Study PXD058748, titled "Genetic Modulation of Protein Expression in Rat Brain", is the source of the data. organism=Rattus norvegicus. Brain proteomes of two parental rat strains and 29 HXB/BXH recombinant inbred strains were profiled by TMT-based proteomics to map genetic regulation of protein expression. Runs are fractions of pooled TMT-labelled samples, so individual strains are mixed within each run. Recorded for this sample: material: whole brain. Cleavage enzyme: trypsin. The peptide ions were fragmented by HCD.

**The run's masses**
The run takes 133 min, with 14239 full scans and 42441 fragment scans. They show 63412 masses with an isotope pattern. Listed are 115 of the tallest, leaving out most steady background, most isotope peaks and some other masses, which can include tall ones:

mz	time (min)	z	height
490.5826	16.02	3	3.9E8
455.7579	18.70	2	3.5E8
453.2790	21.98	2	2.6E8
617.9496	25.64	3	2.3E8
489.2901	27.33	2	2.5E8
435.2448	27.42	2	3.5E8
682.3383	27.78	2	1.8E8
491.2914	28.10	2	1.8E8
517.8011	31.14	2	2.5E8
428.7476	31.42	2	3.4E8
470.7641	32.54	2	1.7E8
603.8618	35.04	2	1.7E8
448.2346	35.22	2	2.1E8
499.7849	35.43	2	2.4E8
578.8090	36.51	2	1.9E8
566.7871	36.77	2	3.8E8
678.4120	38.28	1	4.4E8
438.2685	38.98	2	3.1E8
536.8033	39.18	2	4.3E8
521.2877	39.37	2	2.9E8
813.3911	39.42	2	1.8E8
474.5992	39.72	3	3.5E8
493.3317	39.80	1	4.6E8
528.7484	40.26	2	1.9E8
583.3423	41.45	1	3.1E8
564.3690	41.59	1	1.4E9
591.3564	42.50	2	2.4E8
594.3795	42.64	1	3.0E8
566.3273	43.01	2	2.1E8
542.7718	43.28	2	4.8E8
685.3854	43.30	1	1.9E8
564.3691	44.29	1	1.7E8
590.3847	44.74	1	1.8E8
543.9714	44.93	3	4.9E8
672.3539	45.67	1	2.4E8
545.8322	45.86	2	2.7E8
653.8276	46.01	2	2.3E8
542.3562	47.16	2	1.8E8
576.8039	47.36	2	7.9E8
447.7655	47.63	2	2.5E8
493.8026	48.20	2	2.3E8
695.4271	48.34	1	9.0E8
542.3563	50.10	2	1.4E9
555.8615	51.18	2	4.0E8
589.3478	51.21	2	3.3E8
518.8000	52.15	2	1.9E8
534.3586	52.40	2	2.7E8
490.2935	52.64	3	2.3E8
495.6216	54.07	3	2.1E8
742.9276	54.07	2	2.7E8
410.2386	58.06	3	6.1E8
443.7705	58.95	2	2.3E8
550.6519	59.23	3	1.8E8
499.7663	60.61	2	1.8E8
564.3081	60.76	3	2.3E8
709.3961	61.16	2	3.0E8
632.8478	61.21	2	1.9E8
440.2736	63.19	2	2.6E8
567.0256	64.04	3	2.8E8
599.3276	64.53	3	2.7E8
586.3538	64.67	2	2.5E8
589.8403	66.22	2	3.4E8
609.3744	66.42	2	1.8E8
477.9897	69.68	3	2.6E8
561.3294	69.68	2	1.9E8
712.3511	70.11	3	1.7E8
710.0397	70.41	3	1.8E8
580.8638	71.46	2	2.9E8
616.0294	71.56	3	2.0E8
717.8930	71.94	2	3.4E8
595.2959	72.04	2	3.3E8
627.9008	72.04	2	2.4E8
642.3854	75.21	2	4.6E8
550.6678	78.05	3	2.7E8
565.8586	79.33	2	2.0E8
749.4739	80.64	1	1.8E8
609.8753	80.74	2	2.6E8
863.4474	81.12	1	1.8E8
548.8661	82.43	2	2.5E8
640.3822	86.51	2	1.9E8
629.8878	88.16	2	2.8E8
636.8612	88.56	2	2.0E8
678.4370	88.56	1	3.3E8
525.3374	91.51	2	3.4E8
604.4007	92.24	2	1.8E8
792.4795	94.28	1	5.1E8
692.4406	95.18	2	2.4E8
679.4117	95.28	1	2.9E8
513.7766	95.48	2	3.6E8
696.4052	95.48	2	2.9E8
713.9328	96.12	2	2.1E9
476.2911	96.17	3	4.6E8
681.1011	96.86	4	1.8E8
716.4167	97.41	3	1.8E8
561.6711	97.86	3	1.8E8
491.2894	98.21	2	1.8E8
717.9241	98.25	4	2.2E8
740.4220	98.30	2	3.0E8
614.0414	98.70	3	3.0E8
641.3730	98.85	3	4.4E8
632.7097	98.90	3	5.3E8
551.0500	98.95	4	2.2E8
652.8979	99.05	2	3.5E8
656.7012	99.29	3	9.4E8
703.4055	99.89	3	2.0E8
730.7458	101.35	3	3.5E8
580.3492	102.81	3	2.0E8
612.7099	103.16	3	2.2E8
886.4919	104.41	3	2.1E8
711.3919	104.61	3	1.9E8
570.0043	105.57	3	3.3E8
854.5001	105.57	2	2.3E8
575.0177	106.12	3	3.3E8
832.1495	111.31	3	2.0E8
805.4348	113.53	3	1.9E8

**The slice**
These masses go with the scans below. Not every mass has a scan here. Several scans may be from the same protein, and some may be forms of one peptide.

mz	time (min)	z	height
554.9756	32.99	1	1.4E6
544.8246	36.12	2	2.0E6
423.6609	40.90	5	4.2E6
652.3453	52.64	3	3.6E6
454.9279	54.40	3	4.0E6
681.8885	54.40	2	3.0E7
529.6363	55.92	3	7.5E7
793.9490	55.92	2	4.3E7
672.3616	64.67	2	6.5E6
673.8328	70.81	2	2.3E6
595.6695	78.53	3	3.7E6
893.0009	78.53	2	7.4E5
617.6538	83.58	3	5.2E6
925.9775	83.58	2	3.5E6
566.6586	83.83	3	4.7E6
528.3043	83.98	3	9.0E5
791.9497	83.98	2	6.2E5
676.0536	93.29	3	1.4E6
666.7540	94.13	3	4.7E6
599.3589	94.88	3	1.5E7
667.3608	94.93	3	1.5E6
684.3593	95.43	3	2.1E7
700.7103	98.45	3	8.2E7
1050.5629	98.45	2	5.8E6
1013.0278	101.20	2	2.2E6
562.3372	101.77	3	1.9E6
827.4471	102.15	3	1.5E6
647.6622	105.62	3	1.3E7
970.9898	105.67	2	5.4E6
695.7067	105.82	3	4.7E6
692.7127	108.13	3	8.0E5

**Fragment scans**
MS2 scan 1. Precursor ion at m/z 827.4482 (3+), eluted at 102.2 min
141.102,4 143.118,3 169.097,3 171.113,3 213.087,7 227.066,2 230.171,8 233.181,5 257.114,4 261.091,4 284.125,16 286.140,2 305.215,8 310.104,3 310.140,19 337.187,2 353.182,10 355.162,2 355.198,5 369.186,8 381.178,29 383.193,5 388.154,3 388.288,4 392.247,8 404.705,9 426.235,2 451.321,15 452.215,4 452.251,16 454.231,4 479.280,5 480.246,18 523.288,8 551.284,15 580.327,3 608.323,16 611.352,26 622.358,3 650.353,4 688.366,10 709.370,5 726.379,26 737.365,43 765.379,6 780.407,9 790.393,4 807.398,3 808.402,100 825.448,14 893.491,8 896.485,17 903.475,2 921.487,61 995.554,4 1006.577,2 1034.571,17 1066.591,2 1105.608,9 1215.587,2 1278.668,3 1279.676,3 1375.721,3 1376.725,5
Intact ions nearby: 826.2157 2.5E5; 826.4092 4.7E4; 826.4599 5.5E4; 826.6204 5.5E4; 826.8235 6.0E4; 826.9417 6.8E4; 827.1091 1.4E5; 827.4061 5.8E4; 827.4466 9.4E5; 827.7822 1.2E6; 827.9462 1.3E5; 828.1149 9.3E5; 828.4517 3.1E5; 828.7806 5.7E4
Best hit: [TMTpro]-SSEEALIAPPDAVAVDC[Carbamidomethyl]K[TMTpro] - 99%
Matched peaks: 451.321 = y1; 611.352 = y2; 726.379 = y3; 825.448 = y4; 896.485 = y5; 995.554 = y6; 1066.591 = y7; 1278.668 = y9; 1375.721 = y10; 688.366 = y10(2+); 392.247 = b1; 479.280 = b2; 608.323 = b3; 737.365 = b4; 808.402 = b5; 921.487 = b6; 1034.571 = b7; 1105.608 = b8; 790.393 = b5-18; 903.475 = b6-18; 580.327 = a3; 709.370 = a4; 780.407 = a5; 893.491 = a6; 1006.577 = a7; 141.102 = int. AP-28; 143.118 = int. AV-28; 169.097 = int. AP; 171.113 = int. AV; 213.087 = int. PD; 284.125 = int. PDA; 286.140 = int. DAV; 310.140 = int. PPD; 381.178 = int. APPD; 383.193 = int. PDAV; 454.231 = int. PDAVA; 480.246 = int. PPDAV; 551.284 = int. PPDAVA; 305.215 = cleaved tag; 1279.676 = y9+i

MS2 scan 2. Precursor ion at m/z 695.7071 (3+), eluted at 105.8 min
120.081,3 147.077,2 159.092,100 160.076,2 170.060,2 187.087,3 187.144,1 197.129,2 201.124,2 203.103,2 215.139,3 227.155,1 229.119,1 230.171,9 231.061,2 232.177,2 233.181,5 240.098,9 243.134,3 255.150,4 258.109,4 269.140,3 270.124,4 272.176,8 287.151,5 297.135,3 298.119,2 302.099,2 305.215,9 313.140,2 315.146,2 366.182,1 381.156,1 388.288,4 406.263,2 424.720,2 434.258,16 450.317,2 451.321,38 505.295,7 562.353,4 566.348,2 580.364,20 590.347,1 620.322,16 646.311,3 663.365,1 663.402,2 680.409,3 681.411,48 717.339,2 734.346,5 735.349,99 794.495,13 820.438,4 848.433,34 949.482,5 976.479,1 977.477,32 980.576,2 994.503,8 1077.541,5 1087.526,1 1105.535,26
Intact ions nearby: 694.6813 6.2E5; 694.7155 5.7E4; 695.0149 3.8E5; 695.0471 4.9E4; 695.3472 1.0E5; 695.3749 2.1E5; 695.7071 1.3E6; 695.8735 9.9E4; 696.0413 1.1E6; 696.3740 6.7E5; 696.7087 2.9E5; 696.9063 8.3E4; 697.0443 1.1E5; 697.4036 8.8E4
Best hit: [TMTpro]-EADDLEQWITEK[TMTpro] - 99%
Matched peaks: 451.321 = y1; 580.364 = y2; 681.411 = y3; 794.495 = y4; 980.576 = y5; 434.258 = b1; 505.295 = b2; 620.322 = b3; 735.349 = b4; 848.433 = b5; 977.477 = b6; 1105.535 = b7; 562.353 = y2-18; 663.402 = y3-18; 717.339 = b4-18; 1087.526 = b7-18; 406.263 = a1; 820.438 = a5; 949.482 = a6; 1077.541 = a7; 187.144 = int. IT-28; 197.129 = int. IT-18; 201.124 = int. DL-28; 215.139 = int. IT; 229.119 = int. DL; 231.061 = int. DD; 240.098 = int. EQ-18; 243.134 = int. LE; 258.109 = int. EQ; 287.151 = int. QW-28; 302.099 = int. ADD; 315.146 = int. QW; 159.092 = immonium W; 305.215 = cleaved tag

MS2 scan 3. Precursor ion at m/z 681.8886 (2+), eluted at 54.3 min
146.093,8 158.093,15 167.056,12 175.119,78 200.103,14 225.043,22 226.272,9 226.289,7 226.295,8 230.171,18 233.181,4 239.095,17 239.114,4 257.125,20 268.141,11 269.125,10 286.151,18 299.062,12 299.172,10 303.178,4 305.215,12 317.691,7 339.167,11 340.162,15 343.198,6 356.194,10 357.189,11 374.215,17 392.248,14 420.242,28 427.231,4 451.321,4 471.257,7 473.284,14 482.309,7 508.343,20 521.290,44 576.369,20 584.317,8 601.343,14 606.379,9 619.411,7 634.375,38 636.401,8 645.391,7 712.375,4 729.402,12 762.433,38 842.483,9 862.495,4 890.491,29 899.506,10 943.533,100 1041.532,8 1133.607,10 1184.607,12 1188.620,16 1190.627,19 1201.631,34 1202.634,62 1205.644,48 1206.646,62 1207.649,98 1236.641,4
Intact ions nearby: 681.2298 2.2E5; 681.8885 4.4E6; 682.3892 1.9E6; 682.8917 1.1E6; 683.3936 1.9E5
Best hit: [TMTpro]-DTIQQVAQR - 99%
Matched peaks: 175.119 = y1; 303.178 = y2; 374.215 = y3; 473.284 = y4; 601.343 = y5; 729.402 = y6; 842.483 = y7; 943.533 = y8; 420.242 = b1; 521.290 = b2; 634.375 = b3; 762.433 = b4; 890.491 = b5; 158.093 = y1-17; 286.151 = y2-17; 357.189 = y3-17; 584.317 = y5-17; 712.375 = y6-17; 392.248 = a1; 606.379 = a3; 862.495 = a5; 200.103 = int. AQ; 257.125 = int. QQ; 299.172 = int. QVA; 343.198 = int. TIQ; 356.194 = int. QQV; 427.231 = int. QQVA; 471.257 = int. TIQQ; 305.215 = cleaved tag

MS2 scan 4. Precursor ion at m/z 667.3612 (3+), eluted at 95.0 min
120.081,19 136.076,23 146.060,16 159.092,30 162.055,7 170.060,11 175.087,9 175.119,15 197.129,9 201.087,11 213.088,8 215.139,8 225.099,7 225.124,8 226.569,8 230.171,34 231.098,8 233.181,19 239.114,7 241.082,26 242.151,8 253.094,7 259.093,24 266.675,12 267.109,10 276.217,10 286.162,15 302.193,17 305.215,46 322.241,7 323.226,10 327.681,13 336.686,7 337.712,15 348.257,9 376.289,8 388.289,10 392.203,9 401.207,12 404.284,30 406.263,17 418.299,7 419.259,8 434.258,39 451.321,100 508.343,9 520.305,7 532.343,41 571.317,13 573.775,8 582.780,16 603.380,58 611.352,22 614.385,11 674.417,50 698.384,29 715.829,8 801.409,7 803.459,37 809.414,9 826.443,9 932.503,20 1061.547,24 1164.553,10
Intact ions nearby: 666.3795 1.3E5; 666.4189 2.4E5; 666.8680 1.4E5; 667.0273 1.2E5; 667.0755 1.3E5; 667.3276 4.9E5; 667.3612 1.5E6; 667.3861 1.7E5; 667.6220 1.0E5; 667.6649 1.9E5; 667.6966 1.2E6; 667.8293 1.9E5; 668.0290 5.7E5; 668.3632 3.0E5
Best hit: [TMTpro]-VQAAEEELQSC[Carbamidomethyl]K[TMTpro] - 99%
Matched peaks: 451.321 = y1; 611.352 = y2; 698.384 = y3; 826.443 = y4; 404.284 = b1; 532.343 = b2; 603.380 = b3; 674.417 = b4; 803.459 = b5; 932.503 = b6; 1061.547 = b7; 809.414 = y4-17; 376.289 = a1; 305.215 = cleaved tag

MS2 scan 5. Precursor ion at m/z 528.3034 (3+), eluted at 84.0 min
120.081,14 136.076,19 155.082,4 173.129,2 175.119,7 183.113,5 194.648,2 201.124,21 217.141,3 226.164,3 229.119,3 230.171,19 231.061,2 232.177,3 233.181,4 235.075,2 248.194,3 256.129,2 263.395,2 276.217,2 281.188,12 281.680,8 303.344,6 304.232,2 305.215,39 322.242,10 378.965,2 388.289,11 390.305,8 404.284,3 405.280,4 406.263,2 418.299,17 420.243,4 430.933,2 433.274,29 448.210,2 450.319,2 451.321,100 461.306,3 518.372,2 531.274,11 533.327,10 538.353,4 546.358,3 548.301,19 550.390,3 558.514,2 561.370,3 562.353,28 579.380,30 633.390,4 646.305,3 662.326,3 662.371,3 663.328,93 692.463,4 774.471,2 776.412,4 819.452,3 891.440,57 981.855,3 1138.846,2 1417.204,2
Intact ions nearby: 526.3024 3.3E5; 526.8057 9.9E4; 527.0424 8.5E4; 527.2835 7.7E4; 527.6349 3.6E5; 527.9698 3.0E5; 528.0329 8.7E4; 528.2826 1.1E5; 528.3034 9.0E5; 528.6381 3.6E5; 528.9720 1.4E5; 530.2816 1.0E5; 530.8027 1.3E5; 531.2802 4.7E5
Best hit: [TMTpro]-QDDLDLQK[TMTpro] - 99%
Matched peaks: 451.321 = y1; 226.164 = y1(2+); 579.380 = y2; 692.463 = y3; 433.274 = b1; 548.301 = b2; 663.328 = b3; 776.412 = b4; 891.440 = b5; 561.370 = y2-18; 562.353 = y2-17; 281.680 = y2-17(2+); 531.274 = b2-17; 646.305 = b3-17; 405.280 = a1; 201.124 = int. DL-28; 229.119 = int. DL; 231.061 = int. DD; 305.215 = cleaved tag

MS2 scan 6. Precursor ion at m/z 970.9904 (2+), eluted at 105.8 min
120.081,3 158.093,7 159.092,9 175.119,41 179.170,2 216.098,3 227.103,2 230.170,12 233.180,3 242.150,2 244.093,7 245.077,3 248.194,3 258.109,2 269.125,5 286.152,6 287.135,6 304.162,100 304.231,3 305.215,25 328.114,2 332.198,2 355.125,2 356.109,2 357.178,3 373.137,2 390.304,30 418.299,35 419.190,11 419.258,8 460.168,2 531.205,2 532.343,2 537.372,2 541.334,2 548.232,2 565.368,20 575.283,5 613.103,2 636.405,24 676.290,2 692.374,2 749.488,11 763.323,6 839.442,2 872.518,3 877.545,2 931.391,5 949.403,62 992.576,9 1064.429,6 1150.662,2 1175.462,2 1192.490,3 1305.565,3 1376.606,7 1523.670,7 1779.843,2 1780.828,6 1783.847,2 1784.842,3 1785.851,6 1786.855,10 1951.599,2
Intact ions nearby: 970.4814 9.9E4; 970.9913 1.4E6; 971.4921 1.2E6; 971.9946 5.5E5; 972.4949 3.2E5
Best hit: [TMTpro]-IFALQDWSQEDER - 99%
Matched peaks: 175.119 = y1; 304.162 = y2; 419.190 = y3; 548.232 = y4; 676.290 = y5; 763.323 = y6; 949.403 = y7; 1064.429 = y8; 1192.490 = y9; 1305.565 = y10; 1376.606 = y11; 1523.670 = y12; 418.299 = b1; 565.368 = b2; 636.405 = b3; 749.488 = b4; 877.545 = b5; 992.576 = b6; 158.093 = y1-17; 286.152 = y2-18; 287.135 = y2-17; 531.205 = y4-17; 931.391 = y7-18; 1175.462 = y9-17; 390.304 = a1; 537.372 = a2; 216.098 = int. SQ; 242.150 = int. LQ; 244.093 = int. QD; 245.077 = int. ED; 258.109 = int. QE; 332.198 = int. FAL; 355.125 = int. QED-18; 357.178 = int. LQD; 373.137 = int. QED; 460.168 = int. SQED; 120.081 = immonium F; 159.092 = immonium W; 305.215 = cleaved tag

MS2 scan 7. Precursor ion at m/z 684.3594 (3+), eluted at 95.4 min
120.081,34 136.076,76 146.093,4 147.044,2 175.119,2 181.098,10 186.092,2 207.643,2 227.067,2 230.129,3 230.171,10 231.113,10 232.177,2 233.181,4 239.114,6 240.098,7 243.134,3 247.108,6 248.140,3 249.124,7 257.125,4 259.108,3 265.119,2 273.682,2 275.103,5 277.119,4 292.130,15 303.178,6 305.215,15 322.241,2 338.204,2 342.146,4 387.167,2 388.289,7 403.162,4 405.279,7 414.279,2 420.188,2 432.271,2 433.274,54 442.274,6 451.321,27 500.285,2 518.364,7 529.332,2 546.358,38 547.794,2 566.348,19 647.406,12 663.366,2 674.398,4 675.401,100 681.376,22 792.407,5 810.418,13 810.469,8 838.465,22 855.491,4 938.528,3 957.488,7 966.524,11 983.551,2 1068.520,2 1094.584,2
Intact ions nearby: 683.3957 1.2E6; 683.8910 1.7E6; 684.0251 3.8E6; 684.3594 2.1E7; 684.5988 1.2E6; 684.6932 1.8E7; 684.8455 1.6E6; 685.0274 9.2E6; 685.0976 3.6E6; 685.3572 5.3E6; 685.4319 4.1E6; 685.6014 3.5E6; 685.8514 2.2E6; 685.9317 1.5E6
Best hit: [TMTpro]-QLEYQQFEDDK[TMTpro] - 99%
Matched peaks: 451.321 = y1; 566.348 = y2; 681.376 = y3; 810.418 = y4; 957.488 = y5; 433.274 = b1; 546.358 = b2; 675.401 = b3; 838.465 = b4; 966.524 = b5; 1094.584 = b6; 663.366 = y3-18; 792.407 = y4-18; 1068.520 = y6-17; 529.332 = b2-17; 405.279 = a1; 518.364 = a2; 647.406 = a3; 810.469 = a4; 938.528 = a5; 243.134 = int. LE; 249.124 = int. FE-28; 257.125 = int. QQ; 259.108 = int. FE-18; 277.119 = int. FE; 292.130 = int. YQ; 420.188 = int. YQQ; 120.081 = immonium F; 136.076 = immonium Y; 305.215 = cleaved tag

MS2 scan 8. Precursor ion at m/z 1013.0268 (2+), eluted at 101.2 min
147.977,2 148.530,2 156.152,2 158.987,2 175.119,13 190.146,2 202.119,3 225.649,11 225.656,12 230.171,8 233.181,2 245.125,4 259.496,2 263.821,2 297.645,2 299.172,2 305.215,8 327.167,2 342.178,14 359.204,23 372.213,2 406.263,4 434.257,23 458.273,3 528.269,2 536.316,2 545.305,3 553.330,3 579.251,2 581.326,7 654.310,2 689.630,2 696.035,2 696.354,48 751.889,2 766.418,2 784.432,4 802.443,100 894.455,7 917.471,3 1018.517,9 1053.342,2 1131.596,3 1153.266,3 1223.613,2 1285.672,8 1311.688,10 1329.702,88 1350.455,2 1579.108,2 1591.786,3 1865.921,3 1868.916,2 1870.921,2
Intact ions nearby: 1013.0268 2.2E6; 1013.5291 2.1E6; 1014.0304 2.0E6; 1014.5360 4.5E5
Best hit: [TMTpro]-EFDPTITDGSLSVPSR - 99%
Matched peaks: 175.119 = y1; 359.204 = y3; 458.273 = y4; 545.305 = y5; 802.443 = y8; 917.471 = y9; 1018.517 = y10; 1131.596 = y11; 1329.702 = y13; 1591.786 = y15; 434.257 = b1; 581.326 = b2; 696.354 = b3; 894.455 = b5; 1223.613 = b8; 245.125 = y2-17; 342.178 = y3-17; 784.432 = y8-18; 1311.688 = y13-18; 406.263 = a1; 553.330 = a2; 528.269 = int. PTITD; 305.215 = cleaved tag

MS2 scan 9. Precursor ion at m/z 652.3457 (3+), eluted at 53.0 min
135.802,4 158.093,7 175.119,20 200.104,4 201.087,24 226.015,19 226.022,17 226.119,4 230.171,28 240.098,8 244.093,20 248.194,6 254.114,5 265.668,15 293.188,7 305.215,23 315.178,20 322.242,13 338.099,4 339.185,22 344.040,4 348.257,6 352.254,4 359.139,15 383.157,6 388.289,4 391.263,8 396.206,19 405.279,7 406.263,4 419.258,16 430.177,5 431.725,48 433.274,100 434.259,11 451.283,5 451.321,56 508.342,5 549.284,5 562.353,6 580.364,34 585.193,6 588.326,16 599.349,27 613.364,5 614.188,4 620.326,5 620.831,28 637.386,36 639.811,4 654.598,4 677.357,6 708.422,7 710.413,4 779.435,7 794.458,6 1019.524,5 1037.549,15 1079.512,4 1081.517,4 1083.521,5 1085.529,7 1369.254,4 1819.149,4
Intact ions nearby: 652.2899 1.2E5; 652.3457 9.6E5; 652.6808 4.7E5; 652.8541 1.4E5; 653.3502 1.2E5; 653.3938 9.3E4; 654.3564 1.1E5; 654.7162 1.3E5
Best hit: [TMTpro]-QPM[Oxidation]NAADGAAAGEK[TMTpro] - 90%
Matched peaks: 451.321 = y1; 580.364 = y2; 637.386 = y3; 708.422 = y4; 433.274 = b1; 677.357 = b3; 562.353 = y2-18; 613.364 = b3-64; 405.279 = a1; 200.104 = int. GAA; 244.093 = int. ADG; 359.139 = int. PM[Oxidation]N; 430.177 = int. PM[Oxidation]NA; 305.215 = cleaved tag

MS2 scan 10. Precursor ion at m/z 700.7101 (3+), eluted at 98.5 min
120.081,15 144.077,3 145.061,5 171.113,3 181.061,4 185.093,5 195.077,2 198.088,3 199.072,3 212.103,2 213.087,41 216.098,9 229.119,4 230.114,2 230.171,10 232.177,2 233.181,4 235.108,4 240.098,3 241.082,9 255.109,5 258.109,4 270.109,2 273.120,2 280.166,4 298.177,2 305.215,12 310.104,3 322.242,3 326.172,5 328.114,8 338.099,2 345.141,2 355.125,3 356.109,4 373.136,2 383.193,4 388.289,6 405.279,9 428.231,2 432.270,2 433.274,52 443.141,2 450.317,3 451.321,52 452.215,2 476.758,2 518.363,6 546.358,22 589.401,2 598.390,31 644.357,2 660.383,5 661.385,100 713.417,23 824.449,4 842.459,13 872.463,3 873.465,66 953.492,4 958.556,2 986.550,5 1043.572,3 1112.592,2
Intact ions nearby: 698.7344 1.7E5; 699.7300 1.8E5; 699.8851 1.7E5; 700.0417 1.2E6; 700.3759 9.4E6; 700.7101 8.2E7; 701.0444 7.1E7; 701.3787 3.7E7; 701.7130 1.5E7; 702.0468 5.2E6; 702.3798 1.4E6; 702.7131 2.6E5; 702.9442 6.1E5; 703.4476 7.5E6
Best hit: [TMTpro]-QIDPDLGSQEDFK[TMTpro] - 99%
Matched peaks: 451.321 = y1; 598.390 = y2; 713.417 = y3; 842.459 = y4; 433.274 = b1; 546.358 = b2; 661.385 = b3; 873.465 = b5; 986.550 = b6; 1043.572 = b7; 824.449 = y4-18; 953.492 = y5-17; 476.758 = y5-18(2+); 644.357 = b3-17; 1112.592 = b8-18; 405.279 = a1; 518.363 = a2; 958.556 = a6; 145.061 = int. GS; 171.113 = int. LG; 185.093 = int. DP-28; 198.088 = int. SQ-18; 213.087 = int. DP; 216.098 = int. SQ; 229.119 = int. ID; 230.114 = int. QE-28; 240.098 = int. QE-18; 255.109 = int. GSQ-18; 258.109 = int. QE; 273.120 = int. GSQ; 326.172 = int. IDP; 328.114 = int. DPD; 345.141 = int. SQE; 355.125 = int. QED-18; 373.136 = int. QED; 383.193 = int. PDLG; 120.081 = immonium F; 305.215 = cleaved tag

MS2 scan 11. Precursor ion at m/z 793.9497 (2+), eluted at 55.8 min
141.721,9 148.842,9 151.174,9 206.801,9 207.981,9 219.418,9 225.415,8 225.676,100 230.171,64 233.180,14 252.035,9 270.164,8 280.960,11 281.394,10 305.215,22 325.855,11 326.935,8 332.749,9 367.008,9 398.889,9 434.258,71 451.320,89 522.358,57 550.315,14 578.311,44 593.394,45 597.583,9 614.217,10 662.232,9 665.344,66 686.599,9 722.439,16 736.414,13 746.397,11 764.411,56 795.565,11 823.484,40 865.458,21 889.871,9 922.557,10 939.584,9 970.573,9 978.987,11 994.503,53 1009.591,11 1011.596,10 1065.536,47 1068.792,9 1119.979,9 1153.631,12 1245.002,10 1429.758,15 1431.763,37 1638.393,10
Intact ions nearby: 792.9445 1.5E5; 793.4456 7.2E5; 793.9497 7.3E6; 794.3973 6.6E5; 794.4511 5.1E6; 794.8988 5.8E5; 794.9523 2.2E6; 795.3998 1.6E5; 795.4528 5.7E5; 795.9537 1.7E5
Best hit: [TMTpro]-EGSSVTEAAK[TMTpro] - 99%
Matched peaks: 451.320 = y1; 522.358 = y2; 593.394 = y3; 722.439 = y4; 823.484 = y5; 922.557 = y6; 1009.591 = y7; 1153.631 = y9; 434.258 = b1; 578.311 = b3; 665.344 = b4; 764.411 = b5; 865.458 = b6; 994.503 = b7; 1065.536 = b8; 746.397 = b5-18; 550.315 = a3; 736.414 = a5; 305.215 = cleaved tag

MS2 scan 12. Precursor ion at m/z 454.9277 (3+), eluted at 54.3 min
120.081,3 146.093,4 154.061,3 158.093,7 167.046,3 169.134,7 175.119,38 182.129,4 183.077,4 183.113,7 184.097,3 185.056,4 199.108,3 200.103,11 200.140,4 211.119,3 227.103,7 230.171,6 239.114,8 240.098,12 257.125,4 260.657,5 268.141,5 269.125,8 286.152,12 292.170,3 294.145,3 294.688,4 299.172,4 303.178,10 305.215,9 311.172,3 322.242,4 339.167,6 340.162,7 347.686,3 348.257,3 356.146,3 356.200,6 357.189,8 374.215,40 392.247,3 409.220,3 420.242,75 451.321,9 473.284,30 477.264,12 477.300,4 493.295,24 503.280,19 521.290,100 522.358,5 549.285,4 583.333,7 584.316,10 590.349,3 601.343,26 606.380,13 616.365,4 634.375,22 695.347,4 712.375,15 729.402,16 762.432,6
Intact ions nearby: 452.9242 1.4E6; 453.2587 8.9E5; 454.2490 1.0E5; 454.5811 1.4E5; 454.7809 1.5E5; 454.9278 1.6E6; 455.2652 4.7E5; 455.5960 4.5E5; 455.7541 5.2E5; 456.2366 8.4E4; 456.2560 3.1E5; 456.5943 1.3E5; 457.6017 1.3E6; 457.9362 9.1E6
Same neutral mass as scan 3, in a different charge state and at about the same time. Recurring here: scan 3's b3, b4, y1, y2, y3, y4, y5 and y6.
Best hit: [TMTpro]-DTIQQVAQR - 99%
Matched peaks: 175.119 = y1; 303.178 = y2; 374.215 = y3; 473.284 = y4; 601.343 = y5; 729.402 = y6; 420.242 = b1; 521.290 = b2; 634.375 = b3; 762.432 = b4; 158.093 = y1-17; 286.152 = y2-17; 357.189 = y3-17; 584.316 = y5-17; 712.375 = y6-17; 503.280 = b2-18; 616.365 = b3-18; 392.247 = a1; 493.295 = a2; 606.380 = a3; 200.103 = int. AQ; 257.125 = int. QQ; 299.172 = int. QVA; 305.215 = cleaved tag

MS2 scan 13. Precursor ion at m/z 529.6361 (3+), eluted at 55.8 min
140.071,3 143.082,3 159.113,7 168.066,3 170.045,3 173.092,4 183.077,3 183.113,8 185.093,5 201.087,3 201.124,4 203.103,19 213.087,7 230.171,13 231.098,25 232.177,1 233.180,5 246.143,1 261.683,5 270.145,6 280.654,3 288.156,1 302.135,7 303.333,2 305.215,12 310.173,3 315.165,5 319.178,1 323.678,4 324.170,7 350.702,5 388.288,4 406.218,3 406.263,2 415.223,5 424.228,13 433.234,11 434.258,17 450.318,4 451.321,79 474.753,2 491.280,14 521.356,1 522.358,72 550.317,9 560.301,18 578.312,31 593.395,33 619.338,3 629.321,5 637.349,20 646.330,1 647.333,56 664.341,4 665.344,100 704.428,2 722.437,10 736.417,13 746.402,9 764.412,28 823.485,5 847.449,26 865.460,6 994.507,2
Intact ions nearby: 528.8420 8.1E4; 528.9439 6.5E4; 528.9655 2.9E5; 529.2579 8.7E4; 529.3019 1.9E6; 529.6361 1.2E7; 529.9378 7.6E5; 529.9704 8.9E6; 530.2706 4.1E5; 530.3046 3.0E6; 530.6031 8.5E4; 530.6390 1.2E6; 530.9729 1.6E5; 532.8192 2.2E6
The same neutral mass as scan 11, in a different charge state and at about the same time. The peaks in common include that scan's b5, b6, b7, y1, y2, y3, y4 and y5.
Best hit: [TMTpro]-EGSSVTEAAK[TMTpro] - 99%
Matched peaks: 451.321 = y1; 522.358 = y2; 261.683 = y2(2+); 593.395 = y3; 722.437 = y4; 823.485 = y5; 434.258 = b1; 491.280 = b2; 578.312 = b3; 665.344 = b4; 764.412 = b5; 865.460 = b6; 994.507 = b7; 704.428 = y4-18; 560.301 = b3-18; 647.333 = b4-18; 746.402 = b5-18; 847.449 = b6-18; 406.263 = a1; 550.317 = a3; 637.349 = a4; 736.417 = a5; 143.082 = int. AA; 173.092 = int. EA-28; 183.077 = int. EA-18; 183.113 = int. VT-18; 201.087 = int. EA; 201.124 = int. VT; 203.103 = int. TE-28; 213.087 = int. TE-18; 231.098 = int. TE; 270.145 = int. SVT-18; 288.156 = int. SVT; 302.135 = int. TEA; 305.215 = cleaved tag

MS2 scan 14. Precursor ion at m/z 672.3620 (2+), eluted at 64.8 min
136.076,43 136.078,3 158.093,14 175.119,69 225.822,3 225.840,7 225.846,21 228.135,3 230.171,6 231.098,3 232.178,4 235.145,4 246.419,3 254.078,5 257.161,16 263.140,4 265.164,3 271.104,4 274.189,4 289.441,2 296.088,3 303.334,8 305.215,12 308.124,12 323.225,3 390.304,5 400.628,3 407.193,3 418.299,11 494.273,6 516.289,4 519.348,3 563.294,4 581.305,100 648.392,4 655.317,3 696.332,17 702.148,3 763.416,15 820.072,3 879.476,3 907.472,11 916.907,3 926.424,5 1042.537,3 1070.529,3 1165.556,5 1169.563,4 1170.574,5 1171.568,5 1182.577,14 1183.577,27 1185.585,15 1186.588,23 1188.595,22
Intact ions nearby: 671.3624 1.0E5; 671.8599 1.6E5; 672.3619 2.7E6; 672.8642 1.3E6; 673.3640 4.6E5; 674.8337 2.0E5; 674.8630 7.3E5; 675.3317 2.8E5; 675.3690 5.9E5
Best hit: [TMTpro]-LTEDSGYVR - 99%
Matched peaks: 175.119 = y1; 274.189 = y2; 494.273 = y4; 581.305 = y5; 696.332 = y6; 926.424 = y8; 418.299 = b1; 519.348 = b2; 648.392 = b3; 763.416 = b4; 907.472 = b6; 1070.529 = b7; 158.093 = y1-17; 257.161 = y2-17; 563.294 = y5-18; 390.304 = a1; 879.476 = a6; 1042.537 = a7; 231.098 = int. TE; 235.145 = int. YV-28; 263.140 = int. YV; 308.124 = int. SGY; 407.193 = int. SGYV; 136.076 = immonium Y; 305.215 = cleaved tag

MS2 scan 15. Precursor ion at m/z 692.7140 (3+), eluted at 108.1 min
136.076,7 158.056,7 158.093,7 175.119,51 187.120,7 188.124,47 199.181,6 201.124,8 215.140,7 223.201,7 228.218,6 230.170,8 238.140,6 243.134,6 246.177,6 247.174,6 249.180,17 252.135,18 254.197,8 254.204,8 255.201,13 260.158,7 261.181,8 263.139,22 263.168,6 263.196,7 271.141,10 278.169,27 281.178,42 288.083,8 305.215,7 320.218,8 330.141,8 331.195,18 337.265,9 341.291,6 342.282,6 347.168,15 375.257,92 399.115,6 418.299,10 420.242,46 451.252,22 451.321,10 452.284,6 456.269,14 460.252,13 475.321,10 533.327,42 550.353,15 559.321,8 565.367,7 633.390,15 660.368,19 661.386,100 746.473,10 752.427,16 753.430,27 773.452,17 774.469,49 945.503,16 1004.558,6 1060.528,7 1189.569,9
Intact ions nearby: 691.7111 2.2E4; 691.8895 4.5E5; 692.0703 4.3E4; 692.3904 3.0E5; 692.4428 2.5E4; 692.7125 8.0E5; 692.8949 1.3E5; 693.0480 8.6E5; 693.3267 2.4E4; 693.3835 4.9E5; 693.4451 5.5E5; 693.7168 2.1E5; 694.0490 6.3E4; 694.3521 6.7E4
Best hit: [TMTpro]-DLQLLEDGDLTVIGDR - 99%
Matched peaks: 175.119 = y1; 347.168 = y3; 460.252 = y4; 559.321 = y5; 660.368 = y6; 773.452 = y7; 945.503 = y9; 1060.528 = y10; 1189.569 = y11; 420.242 = b1; 533.327 = b2; 661.386 = b3; 774.469 = b4; 158.093 = y1-17; 330.141 = y3-17; 633.390 = a3; 746.473 = a4; 288.083 = int. DGD; 305.215 = cleaved tag

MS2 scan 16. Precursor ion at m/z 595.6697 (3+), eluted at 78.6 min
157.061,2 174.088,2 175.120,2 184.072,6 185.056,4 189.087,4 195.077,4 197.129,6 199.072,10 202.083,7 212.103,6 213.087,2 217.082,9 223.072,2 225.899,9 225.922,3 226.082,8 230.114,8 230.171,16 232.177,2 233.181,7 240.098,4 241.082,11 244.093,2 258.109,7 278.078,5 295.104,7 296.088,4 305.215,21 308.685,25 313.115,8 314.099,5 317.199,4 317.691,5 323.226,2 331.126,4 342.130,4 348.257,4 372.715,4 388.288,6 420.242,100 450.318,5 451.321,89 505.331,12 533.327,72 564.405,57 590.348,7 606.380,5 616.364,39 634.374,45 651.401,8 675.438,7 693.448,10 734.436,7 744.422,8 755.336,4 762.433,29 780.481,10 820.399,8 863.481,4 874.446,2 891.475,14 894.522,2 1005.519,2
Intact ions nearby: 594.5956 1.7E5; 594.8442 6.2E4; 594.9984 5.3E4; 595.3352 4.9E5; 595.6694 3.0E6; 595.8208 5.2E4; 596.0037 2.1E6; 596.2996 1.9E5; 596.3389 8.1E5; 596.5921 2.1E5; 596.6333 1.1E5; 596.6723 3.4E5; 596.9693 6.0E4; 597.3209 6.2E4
Best hit: [TMTpro]-DITQENSELK[TMTpro] - 99%
Matched peaks: 451.321 = y1; 564.405 = y2; 693.448 = y3; 780.481 = y4; 894.522 = y5; 420.242 = b1; 533.327 = b2; 634.374 = b3; 762.433 = b4; 891.475 = b5; 1005.519 = b6; 675.438 = y3-18; 616.364 = b3-18; 744.422 = b4-18; 874.446 = b5-17; 505.331 = a2; 606.380 = a3; 734.436 = a4; 863.481 = a5; 174.088 = int. NS-28; 184.072 = int. NS-18; 189.087 = int. SE-28; 199.072 = int. SE-18; 202.083 = int. NS; 212.103 = int. TQ-18; 217.082 = int. SE; 226.082 = int. EN-18; 230.114 = int. TQ; 240.098 = int. QE-18; 244.093 = int. EN; 258.109 = int. QE; 313.115 = int. ENS-18; 331.126 = int. ENS; 305.215 = cleaved tag

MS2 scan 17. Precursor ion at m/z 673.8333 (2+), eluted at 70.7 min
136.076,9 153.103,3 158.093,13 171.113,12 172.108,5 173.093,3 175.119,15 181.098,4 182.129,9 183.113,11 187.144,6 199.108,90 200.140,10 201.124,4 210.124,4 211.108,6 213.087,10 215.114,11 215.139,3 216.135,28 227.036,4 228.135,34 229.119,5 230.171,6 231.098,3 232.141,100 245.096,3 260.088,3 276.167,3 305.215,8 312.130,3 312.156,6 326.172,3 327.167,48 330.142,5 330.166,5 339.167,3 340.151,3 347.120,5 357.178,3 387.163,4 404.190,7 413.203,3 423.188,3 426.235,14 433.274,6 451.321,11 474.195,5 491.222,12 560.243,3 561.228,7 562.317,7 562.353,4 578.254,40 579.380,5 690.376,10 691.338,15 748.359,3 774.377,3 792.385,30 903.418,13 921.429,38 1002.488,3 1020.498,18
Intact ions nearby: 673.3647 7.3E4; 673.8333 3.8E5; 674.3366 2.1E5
Best hit: [Acetyl]-GVQVETISSGDGR - 99%
Matched peaks: 175.119 = y1; 232.141 = y2; 404.190 = y4; 491.222 = y5; 578.254 = y6; 691.338 = y7; 792.385 = y8; 921.429 = y9; 1020.498 = y10; 199.108 = b2; 327.167 = b3; 426.235 = b4; 158.093 = y1-17; 215.114 = y2-17; 330.142 = y3-17; 387.163 = y4-17; 474.195 = y5-17; 560.243 = y6-18; 561.228 = y6-17; 774.377 = y8-18; 903.418 = y9-18; 1002.488 = y10-18; 181.098 = b2-18; 171.113 = a2; 183.113 = int. IS-18; 187.144 = int. TI-28; 200.140 = int. VQ-28; 201.124 = int. IS; 211.108 = int. VE-18; 213.087 = int. ET-18; 215.139 = int. TI; 228.135 = int. VQ; 229.119 = int. VE; 231.098 = int. ET; 260.088 = int. SGD; 312.156 = int. VET-18; 330.166 = int. VET; 339.167 = int. QVE-18; 347.120 = int. SSGD; 357.178 = int. QVE

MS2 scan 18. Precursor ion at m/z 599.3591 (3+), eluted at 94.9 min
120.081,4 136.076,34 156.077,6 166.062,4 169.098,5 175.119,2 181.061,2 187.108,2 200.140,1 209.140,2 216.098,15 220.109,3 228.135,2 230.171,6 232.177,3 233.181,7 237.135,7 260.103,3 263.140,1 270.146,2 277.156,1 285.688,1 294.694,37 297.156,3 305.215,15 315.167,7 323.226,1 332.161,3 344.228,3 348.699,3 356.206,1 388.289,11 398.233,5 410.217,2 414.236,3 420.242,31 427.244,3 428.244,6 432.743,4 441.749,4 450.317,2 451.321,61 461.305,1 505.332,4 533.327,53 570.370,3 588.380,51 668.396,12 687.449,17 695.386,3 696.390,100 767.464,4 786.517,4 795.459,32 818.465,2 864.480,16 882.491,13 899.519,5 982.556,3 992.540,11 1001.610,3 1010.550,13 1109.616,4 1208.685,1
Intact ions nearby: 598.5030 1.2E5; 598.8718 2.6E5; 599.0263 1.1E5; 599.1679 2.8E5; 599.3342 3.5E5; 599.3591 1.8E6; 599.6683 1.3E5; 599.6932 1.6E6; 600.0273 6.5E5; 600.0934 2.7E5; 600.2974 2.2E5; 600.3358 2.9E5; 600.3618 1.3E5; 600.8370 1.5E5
Best hit: [TMTpro]-DLYVSQVVHK[TMTpro] - 99%
Matched peaks: 451.321 = y1; 588.380 = y2; 294.694 = y2(2+); 687.449 = y3; 344.228 = y3(2+); 786.517 = y4; 1001.610 = y6; 420.242 = b1; 533.327 = b2; 696.390 = b3; 795.459 = b4; 882.491 = b5; 1010.550 = b6; 1109.616 = b7; 1208.685 = b8; 570.370 = y2-18; 864.480 = b5-18; 992.540 = b6-18; 505.332 = a2; 668.396 = a3; 767.464 = a4; 982.556 = a6; 169.098 = int. VS-18; 187.108 = int. VS; 200.140 = int. QV-28; 209.140 = int. VH-28; 216.098 = int. SQ; 228.135 = int. QV; 237.135 = int. VH; 263.140 = int. YV; 277.156 = int. LY; 297.156 = int. VSQ-18; 315.167 = int. VSQ; 414.236 = int. VSQV; 136.076 = immonium Y; 305.215 = cleaved tag

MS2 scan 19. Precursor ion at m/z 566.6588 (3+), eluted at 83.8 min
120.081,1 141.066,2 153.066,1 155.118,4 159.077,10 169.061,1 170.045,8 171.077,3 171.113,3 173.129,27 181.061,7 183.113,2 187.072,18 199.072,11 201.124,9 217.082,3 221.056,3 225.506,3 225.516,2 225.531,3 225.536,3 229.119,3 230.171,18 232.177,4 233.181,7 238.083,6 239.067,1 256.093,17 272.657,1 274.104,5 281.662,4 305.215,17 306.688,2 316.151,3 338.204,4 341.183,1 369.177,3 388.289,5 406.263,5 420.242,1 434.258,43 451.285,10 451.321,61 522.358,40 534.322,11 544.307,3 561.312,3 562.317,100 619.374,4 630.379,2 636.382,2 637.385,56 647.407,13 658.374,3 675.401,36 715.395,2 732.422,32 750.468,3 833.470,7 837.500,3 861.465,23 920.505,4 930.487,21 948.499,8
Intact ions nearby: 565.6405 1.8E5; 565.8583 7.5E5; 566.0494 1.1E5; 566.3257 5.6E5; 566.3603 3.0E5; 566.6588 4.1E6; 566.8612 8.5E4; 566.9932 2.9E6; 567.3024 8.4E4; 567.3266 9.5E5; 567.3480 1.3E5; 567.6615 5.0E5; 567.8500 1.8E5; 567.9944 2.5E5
Best hit: [TMTpro]-EQLGESIDAK[TMTpro] - 99%
Matched peaks: 451.321 = y1; 522.358 = y2; 637.385 = y3; 750.468 = y4; 837.500 = y5; 434.258 = b1; 562.317 = b2; 675.401 = b3; 732.422 = b4; 861.465 = b5; 948.499 = b6; 619.374 = y3-18; 544.307 = b2-18; 658.374 = b3-17; 715.395 = b4-17; 930.487 = b6-18; 406.263 = a1; 534.322 = a2; 647.407 = a3; 833.470 = a5; 920.505 = a6; 159.077 = int. GE-28; 169.061 = int. GE-18; 171.113 = int. LG; 173.129 = int. SI-28; 183.113 = int. SI-18; 187.072 = int. GE; 199.072 = int. ES-18; 201.124 = int. SI; 217.082 = int. ES; 229.119 = int. ID; 256.093 = int. GES-18; 274.104 = int. GES; 316.151 = int. SID; 305.215 = cleaved tag

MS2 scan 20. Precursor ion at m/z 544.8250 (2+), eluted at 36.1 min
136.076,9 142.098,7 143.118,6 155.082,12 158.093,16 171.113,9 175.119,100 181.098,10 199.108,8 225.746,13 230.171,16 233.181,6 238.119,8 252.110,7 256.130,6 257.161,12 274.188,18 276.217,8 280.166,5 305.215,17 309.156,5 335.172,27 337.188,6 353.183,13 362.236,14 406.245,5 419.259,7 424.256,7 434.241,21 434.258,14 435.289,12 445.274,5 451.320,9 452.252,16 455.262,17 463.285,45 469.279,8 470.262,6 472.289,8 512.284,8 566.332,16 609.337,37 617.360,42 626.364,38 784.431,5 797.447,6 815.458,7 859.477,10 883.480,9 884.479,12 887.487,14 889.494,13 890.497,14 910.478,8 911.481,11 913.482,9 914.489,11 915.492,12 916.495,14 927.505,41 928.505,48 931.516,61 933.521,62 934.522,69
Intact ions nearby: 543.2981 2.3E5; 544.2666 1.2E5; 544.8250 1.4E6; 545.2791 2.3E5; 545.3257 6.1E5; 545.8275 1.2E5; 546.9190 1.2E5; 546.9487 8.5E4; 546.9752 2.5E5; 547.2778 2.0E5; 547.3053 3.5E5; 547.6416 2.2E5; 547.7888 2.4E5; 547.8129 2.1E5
Best hit: [TMTpro]-GTPGPTVR - 98%
Matched peaks: 175.119 = y1; 274.188 = y2; 472.289 = y4; 626.364 = y6; 362.236 = b1; 463.285 = b2; 617.360 = b4; 815.458 = b6; 158.093 = y1-17; 257.161 = y2-17; 455.262 = y4-17; 512.284 = y5-17; 609.337 = y6-17; 445.274 = b2-18; 797.447 = b6-18; 435.289 = a2; 238.119 = int. TPG-18; 256.130 = int. TPG; 353.183 = int. TPGP; 452.252 = int. PGPTV; 305.215 = cleaved tag

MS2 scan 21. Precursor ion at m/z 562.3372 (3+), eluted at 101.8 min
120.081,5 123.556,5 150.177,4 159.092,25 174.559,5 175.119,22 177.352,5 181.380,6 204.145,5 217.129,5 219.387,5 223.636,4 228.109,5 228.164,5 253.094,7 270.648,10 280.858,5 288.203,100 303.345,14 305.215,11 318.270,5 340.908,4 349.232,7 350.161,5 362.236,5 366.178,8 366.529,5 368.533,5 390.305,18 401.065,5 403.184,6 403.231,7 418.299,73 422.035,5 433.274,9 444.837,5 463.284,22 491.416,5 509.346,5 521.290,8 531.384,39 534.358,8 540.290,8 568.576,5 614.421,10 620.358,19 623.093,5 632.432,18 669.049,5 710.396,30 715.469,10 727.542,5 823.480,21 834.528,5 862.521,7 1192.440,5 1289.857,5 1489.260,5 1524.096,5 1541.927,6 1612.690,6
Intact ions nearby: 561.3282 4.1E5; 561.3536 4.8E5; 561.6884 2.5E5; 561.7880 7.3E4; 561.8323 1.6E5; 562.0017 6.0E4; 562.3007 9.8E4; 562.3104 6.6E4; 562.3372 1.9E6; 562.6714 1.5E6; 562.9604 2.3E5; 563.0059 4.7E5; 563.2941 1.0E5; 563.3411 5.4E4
Best hit: [TMTpro]-ILTTEIGLHDLR - 99%
Matched peaks: 175.119 = y1; 288.203 = y2; 403.231 = y3; 540.290 = y4; 270.648 = y4(2+); 710.396 = y6; 823.480 = y7; 418.299 = b1; 531.384 = b2; 632.432 = b3; 862.521 = b5; 614.421 = b3-18; 715.469 = b4-18; 390.305 = a1; 834.528 = a5; 253.094 = int. HD; 366.178 = int. LHD; 305.215 = cleaved tag

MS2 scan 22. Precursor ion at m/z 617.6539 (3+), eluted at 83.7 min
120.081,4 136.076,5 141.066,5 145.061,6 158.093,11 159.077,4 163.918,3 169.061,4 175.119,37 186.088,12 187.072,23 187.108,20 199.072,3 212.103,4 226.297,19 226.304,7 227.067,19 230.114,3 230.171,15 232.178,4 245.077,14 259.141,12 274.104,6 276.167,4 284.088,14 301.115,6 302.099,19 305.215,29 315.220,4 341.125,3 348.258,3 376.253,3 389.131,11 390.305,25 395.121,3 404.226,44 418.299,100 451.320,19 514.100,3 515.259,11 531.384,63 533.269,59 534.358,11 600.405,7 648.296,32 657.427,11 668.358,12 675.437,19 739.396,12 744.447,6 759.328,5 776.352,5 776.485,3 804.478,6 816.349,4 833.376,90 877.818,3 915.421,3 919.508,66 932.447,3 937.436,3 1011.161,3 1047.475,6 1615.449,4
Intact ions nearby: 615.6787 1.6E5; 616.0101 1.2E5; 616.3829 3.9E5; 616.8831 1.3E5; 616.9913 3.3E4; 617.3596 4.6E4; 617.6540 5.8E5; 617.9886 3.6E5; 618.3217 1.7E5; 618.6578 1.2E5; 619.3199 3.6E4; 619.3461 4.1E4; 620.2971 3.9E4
Best hit: [TMTpro]-LLSGEDVGQDEGATR - 99%
Matched peaks: 175.119 = y1; 276.167 = y2; 404.226 = y4; 533.269 = y5; 648.296 = y6; 776.352 = y7; 833.376 = y8; 932.447 = y9; 1047.475 = y10; 418.299 = b1; 531.384 = b2; 675.437 = b4; 804.478 = b5; 919.508 = b6; 158.093 = y1-17; 259.141 = y2-17; 515.259 = y5-18; 759.328 = y7-17; 816.349 = y8-17; 915.421 = y9-17; 600.405 = b3-18; 657.427 = b4-18; 390.305 = a1; 776.485 = a5; 145.061 = int. SG; 159.077 = int. GE-28; 169.061 = int. GE-18; 186.088 = int. GQ; 187.072 = int. GE; 212.103 = int. GAT-18; 227.067 = int. ED-18; 230.114 = int. GAT; 245.077 = int. ED; 274.104 = int. SGE; 284.088 = int. GED-18; 301.115 = int. GQD; 302.099 = int. GED; 389.131 = int. SGED; 305.215 = cleaved tag

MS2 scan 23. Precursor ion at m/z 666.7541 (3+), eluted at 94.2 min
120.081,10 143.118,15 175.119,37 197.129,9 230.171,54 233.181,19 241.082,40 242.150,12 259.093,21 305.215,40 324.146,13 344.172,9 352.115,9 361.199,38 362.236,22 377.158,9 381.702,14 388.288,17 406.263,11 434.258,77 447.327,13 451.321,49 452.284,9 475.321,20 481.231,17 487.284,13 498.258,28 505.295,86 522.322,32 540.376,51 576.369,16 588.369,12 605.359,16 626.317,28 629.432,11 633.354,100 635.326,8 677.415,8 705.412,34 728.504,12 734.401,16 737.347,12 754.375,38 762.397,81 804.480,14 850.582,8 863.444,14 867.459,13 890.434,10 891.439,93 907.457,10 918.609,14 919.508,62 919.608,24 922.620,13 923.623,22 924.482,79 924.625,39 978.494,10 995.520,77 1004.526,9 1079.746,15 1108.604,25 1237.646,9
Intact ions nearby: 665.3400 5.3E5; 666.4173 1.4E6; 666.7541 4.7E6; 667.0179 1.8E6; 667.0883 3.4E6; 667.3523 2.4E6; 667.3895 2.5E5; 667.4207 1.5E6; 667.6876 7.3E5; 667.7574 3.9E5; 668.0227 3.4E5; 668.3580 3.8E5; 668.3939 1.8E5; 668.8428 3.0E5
Best hit: [TMTpro]-GLTEVDPVK[TMTpro]K[TMTpro] - 99%
Matched peaks: 451.321 = y1; 1079.746 = y4; 540.376 = y4(2+); 362.236 = b1; 475.321 = b2; 576.369 = b3; 705.412 = b4; 804.480 = b5; 919.508 = b6; 447.327 = a2; 677.415 = a4; 305.215 = cleaved tag

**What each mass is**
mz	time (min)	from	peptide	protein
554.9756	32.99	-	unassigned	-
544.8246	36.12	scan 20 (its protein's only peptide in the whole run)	[TMTpro]-GTPGPTVR	Capn5 (rests on one peptide)
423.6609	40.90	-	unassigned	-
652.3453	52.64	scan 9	[TMTpro]-QPM[Oxidation]NAADGAAAGEK[TMTpro]	Slc3a2
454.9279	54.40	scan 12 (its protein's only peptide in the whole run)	[TMTpro]-DTIQQVAQR	Oxr1 (rests on one peptide)
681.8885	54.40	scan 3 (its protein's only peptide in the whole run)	[TMTpro]-DTIQQVAQR	Oxr1 (rests on one peptide)
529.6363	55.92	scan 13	[TMTpro]-EGSSVTEAAK[TMTpro]	Epb41l3
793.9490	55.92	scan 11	[TMTpro]-EGSSVTEAAK[TMTpro]	Epb41l3
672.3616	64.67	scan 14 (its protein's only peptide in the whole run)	[TMTpro]-LTEDSGYVR	Akap5 (rests on one peptide)
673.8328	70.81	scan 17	[Acetyl]-GVQVETISSGDGR	Fkbp1a
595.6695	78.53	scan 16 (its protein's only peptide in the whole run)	[TMTpro]-DITQENSELK[TMTpro]	Tapt1 (rests on one peptide)
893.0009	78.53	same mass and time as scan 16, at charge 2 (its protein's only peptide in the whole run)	[TMTpro]-DITQENSELK[TMTpro]	Tapt1 (rests on one peptide)
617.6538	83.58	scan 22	[TMTpro]-LLSGEDVGQDEGATR	Spectrin beta chain (A6HCB4)
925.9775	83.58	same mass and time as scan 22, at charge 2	[TMTpro]-LLSGEDVGQDEGATR	Spectrin beta chain (A6HCB4)
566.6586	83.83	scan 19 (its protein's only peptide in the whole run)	[TMTpro]-EQLGESIDAK[TMTpro]	Ddx21 (rests on one peptide)
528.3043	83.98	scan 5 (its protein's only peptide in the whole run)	[TMTpro]-QDDLDLQK[TMTpro]	Terf2ip (rests on one peptide)
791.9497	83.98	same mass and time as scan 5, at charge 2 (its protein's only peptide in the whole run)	[TMTpro]-QDDLDLQK[TMTpro]	Terf2ip (rests on one peptide)
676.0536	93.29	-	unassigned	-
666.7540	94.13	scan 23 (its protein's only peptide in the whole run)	[TMTpro]-GLTEVDPVK[TMTpro]K[TMTpro]	Elp1 (rests on one peptide)
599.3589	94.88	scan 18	[TMTpro]-DLYVSQVVHK[TMTpro]	Serpina3l (or a close relative)
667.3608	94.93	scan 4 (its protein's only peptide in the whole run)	[TMTpro]-VQAAEEELQSC[Carbamidomethyl]K[TMTpro]	Golga4 (rests on one peptide)
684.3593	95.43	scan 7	[TMTpro]-QLEYQQFEDDK[TMTpro]	Epb41l3
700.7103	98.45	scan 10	[TMTpro]-QIDPDLGSQEDFK[TMTpro]	Slc3a2
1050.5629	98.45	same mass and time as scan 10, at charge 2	[TMTpro]-QIDPDLGSQEDFK[TMTpro]	Slc3a2
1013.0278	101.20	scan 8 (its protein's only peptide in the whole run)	[TMTpro]-EFDPTITDGSLSVPSR	Cald1 (rests on one peptide)
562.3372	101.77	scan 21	[TMTpro]-ILTTEIGLHDLR	Abcc4
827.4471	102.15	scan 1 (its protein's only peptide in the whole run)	[TMTpro]-SSEEALIAPPDAVAVDC[Carbamidomethyl]K[TMTpro]	Itm2b (rests on one peptide)
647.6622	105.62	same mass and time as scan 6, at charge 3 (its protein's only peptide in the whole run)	[TMTpro]-IFALQDWSQEDER	Sucla2 (rests on one peptide)
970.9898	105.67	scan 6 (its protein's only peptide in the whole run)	[TMTpro]-IFALQDWSQEDER	Sucla2 (rests on one peptide)
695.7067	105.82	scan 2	[TMTpro]-EADDLEQWITEK[TMTpro]	Spectrin beta chain (A6HCB4)
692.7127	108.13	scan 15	[TMTpro]-DLQLLEDGDLTVIGDR	Abcc4

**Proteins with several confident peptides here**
- Scans 2 and 22: 2 peptides of Spectrin beta chain (LOC314251, A6HCB4). These scans cover residues 765-779 and 1708-1719 of its 2347 residues.
- Scans 7, 11 and 13: 2 peptides of Erythrocyte membrane protein band 4.1-like 3 (Epb41l3, A0A8I6AAL7). These scans cover residues 79-89 and 853-862 of its 1045 residues.
- Scans 9 and 10: 2 peptides of Amino acid transporter heavy chain SLC3A2 (Slc3a2, Q794F9). These scans cover residues 22-35 and 172-184 of its 527 residues.
- Scans 15 and 21: 2 peptides of Cystic fibrosis transmembrane conductance regulator (Abcc4, A0A8I5YBX7). These scans cover residues 516-531 and 1160-1171 of its 1382 residues.